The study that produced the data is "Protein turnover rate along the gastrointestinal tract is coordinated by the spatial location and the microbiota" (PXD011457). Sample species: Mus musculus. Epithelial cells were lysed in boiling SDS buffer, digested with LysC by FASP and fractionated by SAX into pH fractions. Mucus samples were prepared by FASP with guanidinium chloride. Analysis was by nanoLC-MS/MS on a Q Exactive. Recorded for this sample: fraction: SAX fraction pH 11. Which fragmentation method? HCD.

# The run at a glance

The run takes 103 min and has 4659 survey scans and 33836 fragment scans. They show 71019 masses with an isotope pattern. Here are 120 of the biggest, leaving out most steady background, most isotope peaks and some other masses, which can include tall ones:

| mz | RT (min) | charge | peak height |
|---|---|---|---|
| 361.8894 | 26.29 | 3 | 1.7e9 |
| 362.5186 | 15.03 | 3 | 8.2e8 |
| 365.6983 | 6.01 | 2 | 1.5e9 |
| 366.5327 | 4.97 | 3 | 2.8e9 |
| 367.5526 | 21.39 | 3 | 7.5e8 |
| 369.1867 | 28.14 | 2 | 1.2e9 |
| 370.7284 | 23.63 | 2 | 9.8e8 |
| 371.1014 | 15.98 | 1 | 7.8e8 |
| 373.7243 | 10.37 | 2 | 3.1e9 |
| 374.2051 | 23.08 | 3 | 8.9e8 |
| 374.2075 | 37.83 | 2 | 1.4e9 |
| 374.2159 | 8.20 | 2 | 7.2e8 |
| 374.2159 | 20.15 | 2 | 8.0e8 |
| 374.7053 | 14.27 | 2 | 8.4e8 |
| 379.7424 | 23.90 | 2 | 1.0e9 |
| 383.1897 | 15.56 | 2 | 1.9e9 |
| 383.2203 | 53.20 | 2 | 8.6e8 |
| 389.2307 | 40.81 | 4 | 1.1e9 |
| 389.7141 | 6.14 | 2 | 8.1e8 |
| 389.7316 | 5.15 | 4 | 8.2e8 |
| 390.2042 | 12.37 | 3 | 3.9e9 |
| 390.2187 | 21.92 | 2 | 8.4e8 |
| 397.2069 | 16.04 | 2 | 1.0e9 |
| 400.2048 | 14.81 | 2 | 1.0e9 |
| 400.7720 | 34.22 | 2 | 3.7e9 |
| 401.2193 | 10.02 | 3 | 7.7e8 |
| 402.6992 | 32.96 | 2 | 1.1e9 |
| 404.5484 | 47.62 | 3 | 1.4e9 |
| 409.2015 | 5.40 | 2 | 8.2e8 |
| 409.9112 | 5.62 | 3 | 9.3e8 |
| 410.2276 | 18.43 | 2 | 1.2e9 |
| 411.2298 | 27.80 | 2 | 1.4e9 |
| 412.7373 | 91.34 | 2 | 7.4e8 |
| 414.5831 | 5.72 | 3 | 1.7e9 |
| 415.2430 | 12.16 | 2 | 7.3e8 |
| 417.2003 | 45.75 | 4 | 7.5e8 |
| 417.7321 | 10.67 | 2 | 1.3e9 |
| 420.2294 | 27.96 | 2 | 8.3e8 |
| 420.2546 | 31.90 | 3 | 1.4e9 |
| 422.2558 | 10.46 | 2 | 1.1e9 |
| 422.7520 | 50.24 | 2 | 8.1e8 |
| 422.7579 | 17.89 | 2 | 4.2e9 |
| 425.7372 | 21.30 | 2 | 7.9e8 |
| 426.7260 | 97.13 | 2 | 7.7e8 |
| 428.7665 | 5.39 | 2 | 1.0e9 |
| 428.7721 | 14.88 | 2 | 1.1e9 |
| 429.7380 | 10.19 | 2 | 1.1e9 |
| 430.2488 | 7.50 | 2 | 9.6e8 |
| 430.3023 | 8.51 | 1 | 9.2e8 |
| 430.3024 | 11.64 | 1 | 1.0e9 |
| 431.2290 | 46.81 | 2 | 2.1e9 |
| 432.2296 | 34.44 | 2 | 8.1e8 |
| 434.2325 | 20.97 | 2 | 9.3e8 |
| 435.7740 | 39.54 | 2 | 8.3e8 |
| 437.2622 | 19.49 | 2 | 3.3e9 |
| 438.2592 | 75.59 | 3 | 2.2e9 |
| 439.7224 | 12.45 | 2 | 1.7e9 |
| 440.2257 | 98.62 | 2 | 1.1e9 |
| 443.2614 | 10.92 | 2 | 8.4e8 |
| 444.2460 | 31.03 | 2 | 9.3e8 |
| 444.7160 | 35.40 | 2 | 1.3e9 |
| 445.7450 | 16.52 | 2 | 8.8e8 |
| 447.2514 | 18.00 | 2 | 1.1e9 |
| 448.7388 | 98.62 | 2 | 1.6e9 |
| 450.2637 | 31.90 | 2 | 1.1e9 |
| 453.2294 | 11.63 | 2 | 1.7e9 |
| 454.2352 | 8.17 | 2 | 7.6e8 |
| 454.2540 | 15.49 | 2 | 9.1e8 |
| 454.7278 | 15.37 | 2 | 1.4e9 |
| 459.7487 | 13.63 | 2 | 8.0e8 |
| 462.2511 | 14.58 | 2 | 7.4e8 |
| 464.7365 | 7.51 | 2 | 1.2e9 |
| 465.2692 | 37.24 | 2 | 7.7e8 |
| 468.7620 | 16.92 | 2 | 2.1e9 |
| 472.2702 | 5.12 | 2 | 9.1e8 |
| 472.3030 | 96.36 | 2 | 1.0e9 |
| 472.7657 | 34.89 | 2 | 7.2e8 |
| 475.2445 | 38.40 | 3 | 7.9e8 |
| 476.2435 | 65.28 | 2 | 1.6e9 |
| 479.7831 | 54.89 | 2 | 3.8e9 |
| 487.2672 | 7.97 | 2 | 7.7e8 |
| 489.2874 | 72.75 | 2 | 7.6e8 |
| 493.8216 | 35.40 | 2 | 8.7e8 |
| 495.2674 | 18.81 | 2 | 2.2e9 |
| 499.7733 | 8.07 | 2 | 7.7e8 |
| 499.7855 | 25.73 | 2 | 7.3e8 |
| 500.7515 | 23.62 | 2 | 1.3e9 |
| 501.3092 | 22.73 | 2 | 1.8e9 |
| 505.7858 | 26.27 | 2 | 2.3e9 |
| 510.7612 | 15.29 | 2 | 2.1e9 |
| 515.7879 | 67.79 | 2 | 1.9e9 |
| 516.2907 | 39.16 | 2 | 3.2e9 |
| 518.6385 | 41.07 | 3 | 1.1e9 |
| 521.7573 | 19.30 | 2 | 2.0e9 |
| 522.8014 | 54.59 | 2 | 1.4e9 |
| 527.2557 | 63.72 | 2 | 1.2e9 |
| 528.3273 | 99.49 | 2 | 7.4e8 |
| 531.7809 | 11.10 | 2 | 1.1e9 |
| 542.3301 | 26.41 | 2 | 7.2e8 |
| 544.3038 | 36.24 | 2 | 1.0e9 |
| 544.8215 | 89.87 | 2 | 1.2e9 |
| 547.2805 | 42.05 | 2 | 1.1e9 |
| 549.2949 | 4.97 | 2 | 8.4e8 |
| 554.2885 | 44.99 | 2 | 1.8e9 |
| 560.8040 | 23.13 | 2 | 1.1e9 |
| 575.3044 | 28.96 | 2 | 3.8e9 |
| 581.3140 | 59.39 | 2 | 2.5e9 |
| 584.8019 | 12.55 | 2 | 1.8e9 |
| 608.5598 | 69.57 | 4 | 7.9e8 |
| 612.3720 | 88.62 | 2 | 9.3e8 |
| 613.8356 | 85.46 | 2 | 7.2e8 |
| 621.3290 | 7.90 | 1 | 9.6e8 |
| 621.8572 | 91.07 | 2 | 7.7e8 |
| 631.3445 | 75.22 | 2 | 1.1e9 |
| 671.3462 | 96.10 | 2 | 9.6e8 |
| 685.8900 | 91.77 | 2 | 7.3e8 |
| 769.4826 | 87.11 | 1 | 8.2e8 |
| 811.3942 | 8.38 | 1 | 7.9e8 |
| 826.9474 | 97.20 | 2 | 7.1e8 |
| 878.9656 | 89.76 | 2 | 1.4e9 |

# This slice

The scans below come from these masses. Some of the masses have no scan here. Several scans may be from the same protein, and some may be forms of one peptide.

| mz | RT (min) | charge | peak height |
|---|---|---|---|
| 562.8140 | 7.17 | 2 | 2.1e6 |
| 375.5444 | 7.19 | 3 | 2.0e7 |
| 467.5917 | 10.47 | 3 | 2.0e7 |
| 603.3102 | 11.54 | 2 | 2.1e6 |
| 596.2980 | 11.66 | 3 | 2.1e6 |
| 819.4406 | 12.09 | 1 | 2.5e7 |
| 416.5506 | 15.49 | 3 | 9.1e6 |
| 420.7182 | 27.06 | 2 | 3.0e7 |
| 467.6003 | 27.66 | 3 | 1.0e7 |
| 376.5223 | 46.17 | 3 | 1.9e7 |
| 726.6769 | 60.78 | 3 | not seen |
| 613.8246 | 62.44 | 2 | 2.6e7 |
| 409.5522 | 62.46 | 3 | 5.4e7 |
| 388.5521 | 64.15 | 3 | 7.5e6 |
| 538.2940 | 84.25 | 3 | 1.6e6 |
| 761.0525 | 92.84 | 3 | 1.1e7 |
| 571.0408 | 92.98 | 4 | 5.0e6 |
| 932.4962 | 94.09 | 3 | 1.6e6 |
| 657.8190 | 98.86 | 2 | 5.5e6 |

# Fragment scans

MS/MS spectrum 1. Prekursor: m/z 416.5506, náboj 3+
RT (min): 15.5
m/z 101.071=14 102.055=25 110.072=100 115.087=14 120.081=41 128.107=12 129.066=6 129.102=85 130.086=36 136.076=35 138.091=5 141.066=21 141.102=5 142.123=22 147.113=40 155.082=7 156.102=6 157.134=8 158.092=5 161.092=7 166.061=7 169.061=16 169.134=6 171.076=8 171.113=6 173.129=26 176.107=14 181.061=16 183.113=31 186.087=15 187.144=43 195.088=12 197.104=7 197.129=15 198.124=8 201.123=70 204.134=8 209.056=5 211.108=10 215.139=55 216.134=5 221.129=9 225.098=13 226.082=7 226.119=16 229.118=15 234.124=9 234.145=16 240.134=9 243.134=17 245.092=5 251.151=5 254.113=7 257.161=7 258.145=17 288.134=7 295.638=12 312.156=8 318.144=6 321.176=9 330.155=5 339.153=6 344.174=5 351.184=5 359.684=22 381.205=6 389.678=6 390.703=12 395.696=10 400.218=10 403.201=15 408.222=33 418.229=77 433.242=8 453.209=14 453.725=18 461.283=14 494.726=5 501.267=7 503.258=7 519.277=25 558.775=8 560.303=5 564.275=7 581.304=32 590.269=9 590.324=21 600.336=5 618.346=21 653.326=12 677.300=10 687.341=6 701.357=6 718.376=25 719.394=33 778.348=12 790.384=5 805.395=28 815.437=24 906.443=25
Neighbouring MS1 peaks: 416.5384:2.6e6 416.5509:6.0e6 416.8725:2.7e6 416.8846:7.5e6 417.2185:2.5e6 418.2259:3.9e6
Peptide: IEVTSHYRDK
Assignment confidence: very high
Alternative assignments: none
Peaks accounted for:
imm. E: 102.055
imm. H: 110.072
y1-H2O+: 129.102
y1-NH3+: 130.086
imm. Y: 136.076
y1+: 147.113
a2+: 215.139
b2+: 243.134
y5++: 359.684
y6++: 403.201
y7++: 453.725
y8++: 503.258
y9-H2O++: 558.775
y4-NH3+: 564.275
y4+: 581.304
y6+: 805.395
y7+: 906.443

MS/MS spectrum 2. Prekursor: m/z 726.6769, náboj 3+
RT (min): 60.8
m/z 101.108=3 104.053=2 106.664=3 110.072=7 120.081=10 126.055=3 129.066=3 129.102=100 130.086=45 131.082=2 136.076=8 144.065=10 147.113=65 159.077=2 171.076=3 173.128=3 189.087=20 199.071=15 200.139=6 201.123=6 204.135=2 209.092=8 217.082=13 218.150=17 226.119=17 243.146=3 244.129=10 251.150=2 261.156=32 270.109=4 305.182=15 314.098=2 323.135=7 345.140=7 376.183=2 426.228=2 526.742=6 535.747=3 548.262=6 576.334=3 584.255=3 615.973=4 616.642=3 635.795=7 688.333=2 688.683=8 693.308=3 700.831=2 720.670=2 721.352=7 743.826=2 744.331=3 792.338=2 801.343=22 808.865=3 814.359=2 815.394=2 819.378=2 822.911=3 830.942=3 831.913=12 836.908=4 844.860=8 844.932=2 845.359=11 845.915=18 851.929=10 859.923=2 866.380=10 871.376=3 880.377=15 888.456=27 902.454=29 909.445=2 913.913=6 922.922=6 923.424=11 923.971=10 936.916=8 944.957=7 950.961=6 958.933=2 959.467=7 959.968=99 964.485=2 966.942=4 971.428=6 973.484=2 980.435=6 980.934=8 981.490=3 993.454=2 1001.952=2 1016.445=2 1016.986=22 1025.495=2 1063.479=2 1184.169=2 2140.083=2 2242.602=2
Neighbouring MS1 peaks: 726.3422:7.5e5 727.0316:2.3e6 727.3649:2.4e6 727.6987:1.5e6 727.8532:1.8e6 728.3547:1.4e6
Peptide: DTDSSYARRDAFTDSALSAK isolated at M+1
Assignment confidence: very high
Alternative assignments: none
Peaks accounted for:
imm. K: 101.108
imm. F: 120.081
y1-H2O+: 129.102
y1-NH3+: 130.086
imm. Y: 136.076
y1+: 147.113
a2+: 189.087
b2-H2O+: 199.071
y2-H2O+: 200.139
y2-NH3+: 201.123
b2+: 217.082
y2+: 218.150
y3+: 305.182
b3-H2O+: 314.098
b9++: 526.742
y6+: 576.334
b10++: 584.255
y17+++: 615.973
b12++: 693.308
parent-NH3+++: 720.670
b13++: 743.826
b13++ M+1: 744.331
b14-H2O++: 792.338
b14++: 801.343
b15++: 844.860
b15++ M+1: 845.359
b16-H2O++: 871.376
b16++: 880.377
b17++: 936.916
b18-H2O++: 971.428
b18++: 980.435
b18++ M+1: 980.934

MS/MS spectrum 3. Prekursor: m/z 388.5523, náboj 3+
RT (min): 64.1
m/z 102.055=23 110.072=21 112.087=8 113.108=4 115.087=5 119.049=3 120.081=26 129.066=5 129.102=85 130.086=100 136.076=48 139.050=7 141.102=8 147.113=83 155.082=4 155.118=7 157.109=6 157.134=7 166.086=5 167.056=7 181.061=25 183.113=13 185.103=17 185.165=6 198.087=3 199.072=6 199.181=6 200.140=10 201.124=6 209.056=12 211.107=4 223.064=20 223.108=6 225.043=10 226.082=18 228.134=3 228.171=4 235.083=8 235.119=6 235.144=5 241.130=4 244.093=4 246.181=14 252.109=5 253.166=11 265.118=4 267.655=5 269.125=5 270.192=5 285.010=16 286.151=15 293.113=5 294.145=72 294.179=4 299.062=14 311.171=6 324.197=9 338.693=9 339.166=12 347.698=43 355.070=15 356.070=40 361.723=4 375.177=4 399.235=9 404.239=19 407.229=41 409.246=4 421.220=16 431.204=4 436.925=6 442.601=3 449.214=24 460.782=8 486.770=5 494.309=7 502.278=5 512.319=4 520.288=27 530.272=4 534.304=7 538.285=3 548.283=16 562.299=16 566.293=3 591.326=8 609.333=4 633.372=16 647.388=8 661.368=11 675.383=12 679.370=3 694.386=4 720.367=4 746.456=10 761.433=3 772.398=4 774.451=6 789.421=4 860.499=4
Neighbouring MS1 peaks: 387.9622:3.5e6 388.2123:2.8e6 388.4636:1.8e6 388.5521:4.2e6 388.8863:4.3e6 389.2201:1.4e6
Peptide: ENLIREYVK
Assignment confidence: very high
Alternative assignments: none
Peaks accounted for:
a1+: 102.055
imm. R-NH3: 112.087
y1-H2O+: 129.102
y1-NH3+: 130.086
imm. Y: 136.076
y1+: 147.113
b2-H2O+: 226.082
y2-H2O+: 228.171
b2+: 244.093
y2+: 246.181
y5-H2O++: 338.693
b3-H2O+: 339.166
y5++: 347.698
internal IRE: 399.235
y6++: 404.239
y3+: 409.246
internal REY-H2O: 431.204
internal REY: 449.214
y7++: 460.782
internal LIRE: 512.319
y4+: 538.285
internal REYV: 548.283
internal IREY: 562.299
b5-NH3+: 609.333
y5+: 694.386

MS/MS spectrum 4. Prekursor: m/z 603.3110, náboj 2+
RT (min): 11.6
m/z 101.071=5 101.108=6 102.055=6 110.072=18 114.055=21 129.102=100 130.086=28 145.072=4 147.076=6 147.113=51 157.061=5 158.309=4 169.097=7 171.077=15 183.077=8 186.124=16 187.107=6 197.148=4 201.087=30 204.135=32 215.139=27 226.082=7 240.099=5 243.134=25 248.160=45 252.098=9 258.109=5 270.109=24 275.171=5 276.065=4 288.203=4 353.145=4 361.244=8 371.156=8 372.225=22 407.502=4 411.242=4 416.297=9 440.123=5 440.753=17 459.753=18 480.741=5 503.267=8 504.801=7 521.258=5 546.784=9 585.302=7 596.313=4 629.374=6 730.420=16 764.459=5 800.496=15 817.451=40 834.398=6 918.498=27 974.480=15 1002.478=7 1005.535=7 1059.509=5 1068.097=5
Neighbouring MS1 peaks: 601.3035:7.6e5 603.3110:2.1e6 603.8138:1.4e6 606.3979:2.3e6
Peptide: (ac)-ASSTSTRTPAGK
Assignment confidence: very high
Alternative assignments: none
Peaks accounted for:
imm. K: 101.108
b1+: 114.055
y1-H2O+: 129.102
y1-NH3+: 130.086
y1+: 147.113
internal PA: 169.097
b2-H2O+: 183.077
y2-H2O+: 186.124
y2-NH3+: 187.107
b2+: 201.087
y2+: 204.135
b3-H2O+: 270.109
y3+: 275.171
b4-H2O+: 371.156
y4+: 372.225
y9++: 459.753
y10++: 503.267
b11-H2O++: 521.258
y11++: 546.784
y6+: 629.374
y7+: 730.420
y8+: 817.451
b8+: 834.398
y9+: 918.498
b10+: 1002.478
y10+: 1005.535
b11+: 1059.509

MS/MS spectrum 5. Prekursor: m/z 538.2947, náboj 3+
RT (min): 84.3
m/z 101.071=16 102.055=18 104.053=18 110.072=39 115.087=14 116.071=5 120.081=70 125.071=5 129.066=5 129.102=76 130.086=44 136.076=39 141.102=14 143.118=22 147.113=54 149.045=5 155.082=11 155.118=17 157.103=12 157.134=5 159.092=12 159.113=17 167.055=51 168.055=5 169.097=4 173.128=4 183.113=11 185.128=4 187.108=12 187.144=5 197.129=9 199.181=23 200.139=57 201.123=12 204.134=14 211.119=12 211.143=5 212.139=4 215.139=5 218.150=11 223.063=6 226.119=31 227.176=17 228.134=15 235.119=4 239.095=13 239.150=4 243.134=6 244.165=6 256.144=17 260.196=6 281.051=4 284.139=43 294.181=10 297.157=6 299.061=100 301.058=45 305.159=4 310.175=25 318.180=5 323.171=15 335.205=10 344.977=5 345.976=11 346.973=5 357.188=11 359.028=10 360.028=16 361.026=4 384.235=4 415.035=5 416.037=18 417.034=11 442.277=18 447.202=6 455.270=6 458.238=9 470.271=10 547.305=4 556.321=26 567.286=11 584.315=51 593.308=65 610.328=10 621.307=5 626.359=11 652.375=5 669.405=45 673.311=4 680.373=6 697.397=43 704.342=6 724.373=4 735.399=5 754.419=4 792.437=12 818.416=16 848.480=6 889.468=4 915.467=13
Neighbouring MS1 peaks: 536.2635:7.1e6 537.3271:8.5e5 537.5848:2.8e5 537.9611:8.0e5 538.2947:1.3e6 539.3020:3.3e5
Peptide: NIAREIPPQPWYK isolated at M+1
Assignment confidence: very high
Alternative assignments: none
Peaks accounted for:
imm. Q: 101.071
imm. E: 102.055
y1-H2O+: 129.102
y1-NH3+: 130.086
imm. Y: 136.076
y1+: 147.113
imm. W: 159.092
a2+: 200.139
b2+: 228.134
y4++: 297.157
y2+: 310.175
internal PPQ: 323.171
internal ARE: 357.188
internal PWY: 447.202
b4+: 455.270
y7++: 458.238
internal IARE: 470.271
a5+: 556.321
b5-NH3+: 567.286
b5+: 584.315
y4+: 593.308
a6+: 669.405
b6-NH3+: 680.373
b6+: 697.397
y5-NH3+: 704.342
b12-H2O++: 724.373
y6+: 818.416
y7+: 915.467

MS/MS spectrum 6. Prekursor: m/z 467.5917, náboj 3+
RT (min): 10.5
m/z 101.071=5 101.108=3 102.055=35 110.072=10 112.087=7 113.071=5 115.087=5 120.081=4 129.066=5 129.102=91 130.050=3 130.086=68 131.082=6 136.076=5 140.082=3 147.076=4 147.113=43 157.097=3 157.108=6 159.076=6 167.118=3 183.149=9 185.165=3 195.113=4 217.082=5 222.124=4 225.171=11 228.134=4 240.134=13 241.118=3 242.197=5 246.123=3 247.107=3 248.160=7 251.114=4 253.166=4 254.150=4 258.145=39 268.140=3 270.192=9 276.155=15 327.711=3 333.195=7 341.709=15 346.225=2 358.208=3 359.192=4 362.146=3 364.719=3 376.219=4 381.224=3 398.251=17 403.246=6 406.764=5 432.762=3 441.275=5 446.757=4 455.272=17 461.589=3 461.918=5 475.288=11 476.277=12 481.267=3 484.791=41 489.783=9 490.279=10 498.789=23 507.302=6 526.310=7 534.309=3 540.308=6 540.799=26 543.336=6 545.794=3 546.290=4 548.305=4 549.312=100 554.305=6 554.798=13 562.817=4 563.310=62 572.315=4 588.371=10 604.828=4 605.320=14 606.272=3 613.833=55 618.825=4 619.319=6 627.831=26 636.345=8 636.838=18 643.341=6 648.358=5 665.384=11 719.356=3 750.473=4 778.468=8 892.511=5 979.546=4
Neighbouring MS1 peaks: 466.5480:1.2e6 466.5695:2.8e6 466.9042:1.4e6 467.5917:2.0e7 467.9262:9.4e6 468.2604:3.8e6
Peptide: RIQQRLNSEEK
Assignment confidence: very high
Alternative assignments: none
Peaks accounted for:
imm. Q: 101.071
imm. K: 101.108
imm. E: 102.055
imm. R-NH3: 112.087
y1-H2O+: 129.102
y1-NH3+: 130.086
y1+: 147.113
internal SE: 217.082
internal LN: 228.134
a2+: 242.197
b2-NH3+: 253.166
y2-H2O+: 258.145
b2+: 270.192
y2+: 276.155
b5-NH3++: 333.195
b5++: 341.709
b3-NH3+: 381.224
b3+: 398.251
b7-NH3++: 446.757
b7++: 455.272
parent-H2O+++: 461.589
parent-NH3+++: 461.918
b8-H2O++: 489.783
b8-NH3++: 490.279
b8++: 498.789
b4+: 526.310
b9-H2O++: 554.305
b9-NH3++: 554.798
b9++: 563.310
y5+: 606.272
y10-H2O++: 613.833
b10-H2O++: 618.825
b10-NH3++: 619.319
b10++: 627.831
b5-NH3+: 665.384
y6+: 719.356
b6-NH3+: 778.468
b7-NH3+: 892.511
b8-NH3+: 979.546

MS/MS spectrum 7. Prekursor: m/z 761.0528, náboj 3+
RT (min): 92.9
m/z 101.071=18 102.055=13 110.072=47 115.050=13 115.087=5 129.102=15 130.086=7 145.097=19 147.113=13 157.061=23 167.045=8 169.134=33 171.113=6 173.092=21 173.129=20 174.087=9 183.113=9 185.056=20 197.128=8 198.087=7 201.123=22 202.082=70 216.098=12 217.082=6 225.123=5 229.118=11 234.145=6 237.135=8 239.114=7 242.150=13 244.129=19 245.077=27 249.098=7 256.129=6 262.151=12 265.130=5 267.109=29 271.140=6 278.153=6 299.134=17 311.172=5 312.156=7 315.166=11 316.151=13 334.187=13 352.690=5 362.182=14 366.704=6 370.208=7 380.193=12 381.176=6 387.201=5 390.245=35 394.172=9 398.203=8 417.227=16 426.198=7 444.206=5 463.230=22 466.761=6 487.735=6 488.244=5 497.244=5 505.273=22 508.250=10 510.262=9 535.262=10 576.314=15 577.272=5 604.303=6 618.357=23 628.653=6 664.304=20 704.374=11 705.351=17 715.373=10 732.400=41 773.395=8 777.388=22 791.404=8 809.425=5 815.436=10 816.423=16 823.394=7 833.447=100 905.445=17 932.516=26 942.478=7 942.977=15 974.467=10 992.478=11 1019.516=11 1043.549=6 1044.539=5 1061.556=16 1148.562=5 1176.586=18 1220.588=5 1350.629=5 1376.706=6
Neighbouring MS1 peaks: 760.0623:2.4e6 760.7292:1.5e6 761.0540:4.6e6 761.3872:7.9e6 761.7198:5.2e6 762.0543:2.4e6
Peptide: SNPVHEIQSLDEVTNLDRSK
Assignment confidence: very high
Alternative assignments: none
Peaks accounted for:
imm. Q: 101.071
imm. E: 102.055
imm. H: 110.072
y1-H2O+: 129.102
y1-NH3+: 130.086
y1+: 147.113
internal PV-CO: 169.134
internal SL-CO: 173.129
a2+: 174.087
internal SL-H2O: 183.113
b2-NH3+: 185.056
internal PV: 197.128
internal QS-H2O: 198.087
internal SL: 201.123
b2+: 202.082
internal QS: 216.098
internal DE-CO: 217.082
internal LD: 229.118
y2+: 234.145
internal VH: 237.135
internal HE-CO: 239.114
internal IQ: 242.150
internal DE: 245.077
internal HE-H2O: 249.098
internal HE: 267.109
a3+: 271.140
b3+: 299.134
internal NPV: 311.172
internal VTN: 315.166
internal SLD: 316.151
internal PVH: 334.187
y6++: 366.704
a4+: 370.208
b4-H2O+: 380.193
b4-NH3+: 381.176
y3+: 390.245
b4+: 398.203
y7++: 417.227
internal QSLD: 444.206
internal PVHE: 463.230
y8++: 466.761
b9-H2O++: 487.735
y4-NH3+: 488.244
y4+: 505.273
internal HEIQ: 508.250
b5+: 535.262
internal PVHEI: 576.314
y5+: 618.357
b6+: 664.304
internal PVHEIQ: 704.374
y6-NH3+: 715.373
y6+: 732.400
b7+: 777.388
y14++: 809.425
y7-H2O+: 815.436
y7-NH3+: 816.423
b15-H2O++: 823.394
y7+: 833.447
b8+: 905.445
y8+: 932.516
y16++: 942.478
y16++ M+1: 942.977
b9-H2O+: 974.467
b9+: 992.478
y9-H2O+: 1043.549
y9-NH3+: 1044.539
y9+: 1061.556
y10+: 1176.586
b11+: 1220.588
y12+: 1376.706

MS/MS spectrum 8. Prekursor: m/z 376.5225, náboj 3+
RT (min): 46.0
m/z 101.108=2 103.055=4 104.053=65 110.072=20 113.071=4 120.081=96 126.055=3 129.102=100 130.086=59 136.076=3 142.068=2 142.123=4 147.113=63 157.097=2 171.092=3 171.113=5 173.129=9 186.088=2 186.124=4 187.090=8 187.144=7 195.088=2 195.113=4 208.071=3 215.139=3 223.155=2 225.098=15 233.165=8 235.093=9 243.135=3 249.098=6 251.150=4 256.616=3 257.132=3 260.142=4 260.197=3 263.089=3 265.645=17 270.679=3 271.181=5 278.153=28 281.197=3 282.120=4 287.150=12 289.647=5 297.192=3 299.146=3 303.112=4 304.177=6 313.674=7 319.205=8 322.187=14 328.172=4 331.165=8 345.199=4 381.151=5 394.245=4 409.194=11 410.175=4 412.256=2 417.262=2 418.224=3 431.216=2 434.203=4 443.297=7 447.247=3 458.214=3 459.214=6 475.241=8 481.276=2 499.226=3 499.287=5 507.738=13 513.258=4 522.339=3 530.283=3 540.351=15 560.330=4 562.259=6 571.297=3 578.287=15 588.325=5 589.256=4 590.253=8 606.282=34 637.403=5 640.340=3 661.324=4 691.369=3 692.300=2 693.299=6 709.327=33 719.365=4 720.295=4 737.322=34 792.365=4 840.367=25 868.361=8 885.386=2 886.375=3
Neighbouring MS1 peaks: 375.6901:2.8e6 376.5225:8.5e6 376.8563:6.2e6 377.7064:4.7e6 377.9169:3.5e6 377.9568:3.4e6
Peptide: LFRNGMMMK
Assignment confidence: very high
Alternative assignments: none
Peaks accounted for:
imm. K: 101.108
imm. M: 104.053
imm. F: 120.081
y1-H2O+: 129.102
y1-NH3+: 130.086
y1+: 147.113
a2+: 233.165
y2-H2O+: 260.142
y2+: 278.153
internal NGM: 303.112
internal RNG: 328.172
y3+: 409.194
b3+: 417.262
y7++: 434.203
internal RNGM: 459.214
internal FRNG: 475.241
y8-NH3++: 499.226
y8++: 507.738
a5+: 560.330
b5-NH3+: 571.297
b5+: 588.325
a6+: 691.369
b6+: 719.365

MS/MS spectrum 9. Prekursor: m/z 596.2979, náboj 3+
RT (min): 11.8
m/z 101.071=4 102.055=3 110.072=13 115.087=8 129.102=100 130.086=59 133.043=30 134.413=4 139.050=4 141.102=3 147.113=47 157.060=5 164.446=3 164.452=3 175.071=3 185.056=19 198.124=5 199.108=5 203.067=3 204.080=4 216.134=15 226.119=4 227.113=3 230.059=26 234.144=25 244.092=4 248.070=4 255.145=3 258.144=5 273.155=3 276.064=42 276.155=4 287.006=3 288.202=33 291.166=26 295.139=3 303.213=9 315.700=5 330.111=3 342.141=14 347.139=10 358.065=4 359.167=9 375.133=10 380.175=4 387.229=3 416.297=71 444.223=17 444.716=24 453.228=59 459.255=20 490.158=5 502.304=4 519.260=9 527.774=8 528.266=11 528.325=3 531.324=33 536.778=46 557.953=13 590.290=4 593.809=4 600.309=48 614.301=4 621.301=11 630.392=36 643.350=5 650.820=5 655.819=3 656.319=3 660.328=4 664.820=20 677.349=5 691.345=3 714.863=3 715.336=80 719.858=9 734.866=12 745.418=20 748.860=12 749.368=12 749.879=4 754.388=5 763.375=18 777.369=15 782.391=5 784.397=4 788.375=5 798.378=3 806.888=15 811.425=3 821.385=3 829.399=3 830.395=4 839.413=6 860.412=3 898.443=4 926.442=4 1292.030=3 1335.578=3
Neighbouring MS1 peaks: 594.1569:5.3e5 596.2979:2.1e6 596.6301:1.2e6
Peptide: DSRLQDQRQNSPAGSK
Assignment confidence: very high
Alternative assignments: none
Peaks accounted for:
imm. Q: 101.071
y1-H2O+: 129.102
y1-NH3+: 130.086
y1+: 147.113
a2+: 175.071
b2-H2O+: 185.056
b2+: 203.067
y2-H2O+: 216.134
internal PAG: 226.119
y2+: 234.144
y3-H2O+: 273.155
y3+: 291.166
b3-NH3+: 342.141
b3+: 359.167
y5+: 459.255
y10-H2O++: 527.774
y10-NH3++: 528.266
y10++: 536.778
y15+++: 557.953
parent-H2O+++: 590.290
b5+: 600.309
b10++: 621.301
b11-H2O++: 655.819
b11-H2O++ M+1: 656.319
y7+: 660.328
b11++: 664.820
y13++: 714.863
b6+: 715.336
b13++: 748.860
b13++ M+1: 749.368
b14++: 777.369
y14-NH3++: 784.397

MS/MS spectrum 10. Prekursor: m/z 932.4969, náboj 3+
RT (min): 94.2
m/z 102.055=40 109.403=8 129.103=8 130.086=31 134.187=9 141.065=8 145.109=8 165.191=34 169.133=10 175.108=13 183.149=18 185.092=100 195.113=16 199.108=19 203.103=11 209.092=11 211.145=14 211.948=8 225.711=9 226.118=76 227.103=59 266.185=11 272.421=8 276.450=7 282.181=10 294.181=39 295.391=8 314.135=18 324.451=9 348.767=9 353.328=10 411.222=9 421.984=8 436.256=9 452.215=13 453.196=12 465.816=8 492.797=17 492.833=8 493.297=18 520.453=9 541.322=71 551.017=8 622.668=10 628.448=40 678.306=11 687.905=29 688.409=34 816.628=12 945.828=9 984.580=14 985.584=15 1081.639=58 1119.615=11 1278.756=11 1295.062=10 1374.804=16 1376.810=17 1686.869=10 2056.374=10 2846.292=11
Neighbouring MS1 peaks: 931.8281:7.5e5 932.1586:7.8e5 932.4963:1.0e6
Peptide: TTEPEPEPQPIAEPPVPPSGDLRLVK isolated at M+2
Assignment confidence: low
Alternative assignments: none
Peaks accounted for:
imm. E: 102.055
y1-H2O+: 129.103
y1-NH3+: 130.086
a2+: 175.108
b2-H2O+: 185.092
b2+: 203.103
internal PIA: 282.181
internal PPV: 294.181
b3-H2O+: 314.135
internal PIAE: 411.222
internal PQPI: 436.256
internal PEPQ: 452.215
internal EPEP: 453.196
y9++: 492.797
y9++ M+1: 493.297
y10++: 541.322
y5+: 628.448
internal PEPEPQ: 678.306
y13++: 687.905
y13++ M+1: 688.409
y9+: 984.580
y9+ M+1: 985.584
y10+: 1081.639
y13+: 1374.804

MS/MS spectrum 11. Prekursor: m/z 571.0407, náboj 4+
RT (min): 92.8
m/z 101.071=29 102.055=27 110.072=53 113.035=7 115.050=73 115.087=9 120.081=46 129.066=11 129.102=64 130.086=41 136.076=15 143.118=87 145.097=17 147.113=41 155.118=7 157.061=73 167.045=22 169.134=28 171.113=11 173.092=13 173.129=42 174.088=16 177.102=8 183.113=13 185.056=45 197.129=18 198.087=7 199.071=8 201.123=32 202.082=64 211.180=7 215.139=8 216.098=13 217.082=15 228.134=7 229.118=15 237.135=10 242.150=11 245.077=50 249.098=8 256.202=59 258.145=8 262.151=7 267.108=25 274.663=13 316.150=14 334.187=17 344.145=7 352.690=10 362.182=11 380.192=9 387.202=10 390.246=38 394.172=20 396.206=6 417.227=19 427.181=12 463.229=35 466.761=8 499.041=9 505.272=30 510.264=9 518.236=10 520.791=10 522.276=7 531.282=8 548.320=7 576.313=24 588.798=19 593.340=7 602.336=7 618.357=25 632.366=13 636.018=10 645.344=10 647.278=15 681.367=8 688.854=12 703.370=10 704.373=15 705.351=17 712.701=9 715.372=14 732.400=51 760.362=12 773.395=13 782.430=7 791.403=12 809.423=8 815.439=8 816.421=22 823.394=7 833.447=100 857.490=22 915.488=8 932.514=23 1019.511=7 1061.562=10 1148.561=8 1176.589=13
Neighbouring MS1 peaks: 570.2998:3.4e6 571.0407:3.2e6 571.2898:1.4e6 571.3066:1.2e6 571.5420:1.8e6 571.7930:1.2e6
Same neutral mass as scan 7, at another charge and at about the same time. The peaks in common include scan 7's y6+, y7+, y7++, y8+, y8++, y9+, y10+ and y14++.
Peptide: SNPVHEIQSLDEVTNLDRSK
Assignment confidence: very high
Alternative assignments: none
Peaks accounted for:
imm. Q: 101.071
imm. E: 102.055
imm. H: 110.072
y1-H2O+: 129.102
y1-NH3+: 130.086
y1+: 147.113
a2+: 174.088
b2-NH3+: 185.056
b2+: 202.082
internal SLD: 316.150
internal PVH: 334.187
internal DEV: 344.145
b4-H2O+: 380.192
y3+: 390.246
y7++: 417.227
internal PVHE: 463.229
y8++: 466.761
y4+: 505.272
b5-NH3+: 518.236
y9-H2O++: 522.276
y9++: 531.282
internal PVHEI: 576.313
y10++: 588.798
y5+: 618.357
y11++: 645.344
b6-NH3+: 647.278
y12++: 688.854
internal PVHEIQ: 704.373
y6-NH3+: 715.372
y6+: 732.400
b7-NH3+: 760.362
y14++: 809.423
y7-H2O+: 815.439
y7-NH3+: 816.421
b15-H2O++: 823.394
y7+: 833.447
y8-NH3+: 915.488
y8+: 932.514
y9+: 1061.562
y10+: 1176.589

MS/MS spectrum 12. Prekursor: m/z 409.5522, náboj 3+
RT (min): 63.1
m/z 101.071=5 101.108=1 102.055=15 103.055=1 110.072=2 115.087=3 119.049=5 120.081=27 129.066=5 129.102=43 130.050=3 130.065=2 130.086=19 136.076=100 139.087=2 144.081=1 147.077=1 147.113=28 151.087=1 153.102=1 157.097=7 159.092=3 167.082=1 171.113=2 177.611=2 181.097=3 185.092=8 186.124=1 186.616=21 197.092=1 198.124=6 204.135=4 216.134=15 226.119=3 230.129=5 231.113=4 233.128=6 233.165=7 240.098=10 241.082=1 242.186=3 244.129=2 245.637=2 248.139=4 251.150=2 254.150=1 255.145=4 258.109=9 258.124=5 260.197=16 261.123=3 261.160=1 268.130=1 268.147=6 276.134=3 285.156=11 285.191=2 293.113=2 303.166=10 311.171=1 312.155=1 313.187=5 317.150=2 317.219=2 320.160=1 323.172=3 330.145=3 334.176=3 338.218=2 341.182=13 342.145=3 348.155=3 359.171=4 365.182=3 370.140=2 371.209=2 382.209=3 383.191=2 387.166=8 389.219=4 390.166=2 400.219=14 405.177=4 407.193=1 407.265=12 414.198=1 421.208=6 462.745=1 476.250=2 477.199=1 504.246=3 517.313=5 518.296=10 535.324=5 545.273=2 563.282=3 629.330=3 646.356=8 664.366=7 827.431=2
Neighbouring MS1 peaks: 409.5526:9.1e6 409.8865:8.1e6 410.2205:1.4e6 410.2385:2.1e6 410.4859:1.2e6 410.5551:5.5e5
Peptide: SKSPYEQFLK
Assignment confidence: very high
Alternative assignments: none
Peaks accounted for:
imm. Q: 101.071
imm. K: 101.108
imm. E: 102.055
imm. F: 120.081
y1-H2O+: 129.102
y1-NH3+: 130.086
imm. Y: 136.076
y1+: 147.113
internal SP-CO: 157.097
internal SP-H2O: 167.082
internal SP: 185.092
b2-H2O+: 198.124
y3++: 204.135
b2+: 216.134
internal PY-CO: 233.128
internal FL-CO: 233.165
internal EQ-H2O: 240.098
y2-H2O+: 242.186
internal QF-CO: 248.139
internal EQ: 258.109
y2+: 260.197
internal PY: 261.123
internal FL: 261.160
internal QF: 276.134
b3-H2O+: 285.156
internal YE: 293.113
b3+: 303.166
internal KSP: 313.187
internal SPY-H2O: 330.145
internal SPY: 348.155
b4-H2O+: 382.209
b4-NH3+: 383.191
internal EQF-H2O: 387.166
internal QFL: 389.219
internal PYE: 390.166
b4+: 400.219
internal EQF: 405.177
y3+: 407.265
y7++: 462.745
internal KSPY: 476.250
internal SPYE: 477.199
y4-H2O+: 517.313
y4-NH3+: 518.296
y4+: 535.324
b5-H2O+: 545.273
b5+: 563.282
y5-H2O+: 646.356
y5+: 664.366
y6+: 827.431

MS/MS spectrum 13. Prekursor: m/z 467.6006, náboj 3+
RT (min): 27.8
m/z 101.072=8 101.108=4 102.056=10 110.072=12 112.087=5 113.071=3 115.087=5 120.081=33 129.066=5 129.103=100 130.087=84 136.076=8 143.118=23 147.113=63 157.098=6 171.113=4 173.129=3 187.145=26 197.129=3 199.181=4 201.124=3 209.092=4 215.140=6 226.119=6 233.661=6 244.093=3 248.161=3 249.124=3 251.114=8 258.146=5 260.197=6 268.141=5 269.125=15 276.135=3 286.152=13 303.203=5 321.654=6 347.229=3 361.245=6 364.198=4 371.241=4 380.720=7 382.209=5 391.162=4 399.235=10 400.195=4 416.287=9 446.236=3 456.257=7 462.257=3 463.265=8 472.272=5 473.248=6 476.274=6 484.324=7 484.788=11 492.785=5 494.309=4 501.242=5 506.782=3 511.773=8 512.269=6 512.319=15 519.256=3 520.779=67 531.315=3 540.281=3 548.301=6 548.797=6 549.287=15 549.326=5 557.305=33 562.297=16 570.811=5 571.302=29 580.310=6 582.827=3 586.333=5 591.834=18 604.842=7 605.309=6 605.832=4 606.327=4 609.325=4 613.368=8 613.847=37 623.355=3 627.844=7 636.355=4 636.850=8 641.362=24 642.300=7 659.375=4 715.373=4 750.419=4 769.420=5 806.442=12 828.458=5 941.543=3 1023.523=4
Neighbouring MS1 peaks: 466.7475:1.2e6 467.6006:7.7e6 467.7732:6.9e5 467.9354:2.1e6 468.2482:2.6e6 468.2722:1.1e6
Peptide: ERLIEQRDTLK
Assignment confidence: very high
Alternative assignments: none
Peaks accounted for:
imm. Q: 101.072
imm. K: 101.108
a1+: 102.056
imm. R-NH3: 112.087
y1-H2O+: 129.103
y1-NH3+: 130.087
y1+: 147.113
internal TL-CO: 187.145
internal TL-H2O: 197.129
internal TL: 215.140
y2+: 260.197
b2-H2O+: 268.141
b2-NH3+: 269.125
b2+: 286.152
y3+: 361.245
a3+: 371.241
y6++: 380.720
b3-NH3+: 382.209
b3+: 399.235
internal QRD: 400.195
b7++: 463.265
y4+: 476.274
a4+: 484.324
b4-H2O+: 494.309
internal QRDT: 501.242
b8-H2O++: 511.773
b8-NH3++: 512.269
b4+: 512.319
b8++: 520.779
y9-H2O++: 549.326
b9-H2O++: 562.297
b9++: 571.302
a5+: 613.368
b5-H2O+: 623.355
b10++: 627.844
b5+: 641.362
b6+: 769.420
b8-NH3+: 1023.523

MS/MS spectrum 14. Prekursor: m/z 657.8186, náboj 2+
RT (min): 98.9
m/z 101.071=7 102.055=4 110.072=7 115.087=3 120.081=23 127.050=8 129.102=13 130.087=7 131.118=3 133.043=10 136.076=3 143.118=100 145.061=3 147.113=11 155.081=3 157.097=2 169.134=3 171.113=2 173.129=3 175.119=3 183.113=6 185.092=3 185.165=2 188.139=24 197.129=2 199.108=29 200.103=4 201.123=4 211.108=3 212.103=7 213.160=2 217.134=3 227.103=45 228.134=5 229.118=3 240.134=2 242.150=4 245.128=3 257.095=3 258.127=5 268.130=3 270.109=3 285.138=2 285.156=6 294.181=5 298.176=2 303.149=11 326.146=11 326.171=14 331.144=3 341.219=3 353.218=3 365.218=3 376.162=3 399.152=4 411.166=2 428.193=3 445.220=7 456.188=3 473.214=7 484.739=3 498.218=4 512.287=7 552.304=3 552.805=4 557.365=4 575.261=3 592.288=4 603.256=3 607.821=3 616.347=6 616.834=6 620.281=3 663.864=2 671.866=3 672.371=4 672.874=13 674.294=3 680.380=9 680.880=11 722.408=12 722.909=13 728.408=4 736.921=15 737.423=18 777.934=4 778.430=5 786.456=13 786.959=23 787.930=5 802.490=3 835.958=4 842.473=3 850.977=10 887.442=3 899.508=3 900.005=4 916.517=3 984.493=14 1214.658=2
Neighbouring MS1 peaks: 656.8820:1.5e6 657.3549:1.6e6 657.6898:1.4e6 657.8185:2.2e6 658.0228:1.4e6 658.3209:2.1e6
Peptide: (cam)-IC(cam)PNNFFAFK
Assignment confidence: moderate
Alternative assignments: none
Peaks accounted for:
imm. F: 120.081
y1-H2O+: 129.102
y1-NH3+: 130.087
imm. C(cam): 133.043
a1+: 143.118
y1+: 147.113
b1+: 171.113
y2+: 294.181
a2+: 303.149
internal PNN: 326.146
b2+: 331.144
y3+: 365.218
internal NNF: 376.162
b3+: 428.193
internal PNNF: 473.214
y4+: 512.287
internal PNNFF: 620.281
y7+: 887.442
y8+: 984.493

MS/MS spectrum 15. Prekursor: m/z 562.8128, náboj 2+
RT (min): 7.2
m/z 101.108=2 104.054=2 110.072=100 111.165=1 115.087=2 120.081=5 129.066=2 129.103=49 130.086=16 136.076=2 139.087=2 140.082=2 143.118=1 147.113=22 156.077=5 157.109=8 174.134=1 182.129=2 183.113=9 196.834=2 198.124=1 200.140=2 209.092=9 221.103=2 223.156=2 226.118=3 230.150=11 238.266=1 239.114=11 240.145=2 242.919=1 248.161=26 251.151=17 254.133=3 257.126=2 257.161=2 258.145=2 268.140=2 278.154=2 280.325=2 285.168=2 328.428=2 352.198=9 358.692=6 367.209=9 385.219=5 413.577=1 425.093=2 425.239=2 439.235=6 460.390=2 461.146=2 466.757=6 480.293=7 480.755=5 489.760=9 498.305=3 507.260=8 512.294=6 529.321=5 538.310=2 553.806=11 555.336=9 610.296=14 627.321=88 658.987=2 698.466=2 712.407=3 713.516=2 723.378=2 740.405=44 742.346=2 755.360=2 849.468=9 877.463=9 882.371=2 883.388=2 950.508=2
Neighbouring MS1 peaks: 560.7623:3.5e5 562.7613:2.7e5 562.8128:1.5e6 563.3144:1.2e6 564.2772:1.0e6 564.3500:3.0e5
Peptide: RQVQDLHTK
Assignment confidence: very high
Alternative assignments: none
Peaks accounted for:
imm. K: 101.108
imm. H: 110.072
y1-H2O+: 129.103
y1-NH3+: 130.086
y1+: 147.113
internal HT-H2O: 221.103
internal LH-CO: 223.156
y2-H2O+: 230.150
internal HT: 239.114
y2+: 248.161
internal LH: 251.151
b2-NH3+: 268.140
b2+: 285.168
internal LHT: 352.198
b3-NH3+: 367.209
y3+: 385.219
b7++: 439.235
y4-H2O+: 480.293
b8-H2O++: 480.755
b8++: 489.760
y4+: 498.305
b4+: 512.294
parent-H2O++: 553.806
b5-NH3+: 610.296
b5+: 627.321
a6+: 712.407
b6-NH3+: 723.378
b6+: 740.405
a7+: 849.468
b7+: 877.463
y8-H2O+: 950.508

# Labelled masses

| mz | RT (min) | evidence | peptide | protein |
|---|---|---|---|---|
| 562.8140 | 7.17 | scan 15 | RQVQDLHTK | Hook1 |
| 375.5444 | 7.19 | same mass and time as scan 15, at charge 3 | RQVQDLHTK | Hook1 |
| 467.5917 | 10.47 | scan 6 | RIQQRLNSEEK | Vmp1 |
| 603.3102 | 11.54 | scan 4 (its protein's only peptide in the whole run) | (ac)-ASSTSTRTPAGK | Znf830 (rests on one peptide) |
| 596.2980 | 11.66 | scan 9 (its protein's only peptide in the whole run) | DSRLQDQRQNSPAGSK | Atxn2 (rests on one peptide) |
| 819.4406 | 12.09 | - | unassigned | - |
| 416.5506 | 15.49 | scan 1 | IEVTSHYRDK | Ifit1bl2 |
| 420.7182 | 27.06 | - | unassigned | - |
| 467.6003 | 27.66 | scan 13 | ERLIEQRDTLK | Hook1 |
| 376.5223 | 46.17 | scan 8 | LFRNGMMMK | Erp44 |
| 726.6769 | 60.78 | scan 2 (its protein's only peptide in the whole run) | DTDSSYARRDAFTDSALSAK isolated at M+1 | Atxn2 (rests on one peptide) |
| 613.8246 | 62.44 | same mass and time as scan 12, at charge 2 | SKSPYEQFLK | Fam3d |
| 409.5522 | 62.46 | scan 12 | SKSPYEQFLK | Fam3d |
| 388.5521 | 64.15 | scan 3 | ENLIREYVK | Syk |
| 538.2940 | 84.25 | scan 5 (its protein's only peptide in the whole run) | NIAREIPPQPWYK isolated at M+1 | Tm9sf1 (rests on one peptide) |
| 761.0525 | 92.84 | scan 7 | SNPVHEIQSLDEVTNLDRSK | Erp44 |
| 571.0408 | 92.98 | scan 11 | SNPVHEIQSLDEVTNLDRSK | Erp44 |
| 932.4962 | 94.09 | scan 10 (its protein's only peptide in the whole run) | TTEPEPEPQPIAEPPVPPSGDLRLVK isolated at M+2 (uncertain) | Tbc1d22a, if the peptide is right (rests on one peptide) |
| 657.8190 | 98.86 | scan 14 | (cam)-IC(cam)PNNFFAFK (uncertain) | Fam3d, if the peptide is right |

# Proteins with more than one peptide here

- Scans 2 and 9: 2 peptides of Ataxin-2 (Atxn2, O70305). These scans cover residues 312-331 and 717-732 of its 1285 residues.
- Scans 7, 8 and 11: 2 peptides of Endoplasmic reticulum resident protein 44 (Erp44, Q9D1Q6). These scans cover residues 112-120 and 141-160 of its 406 residues.
- Scans 13 and 15: 2 peptides of Protein Hook homolog 1 (Hook1, Q8BIL5). These scans cover residues 376-384 and 414-424 of its 728 residues.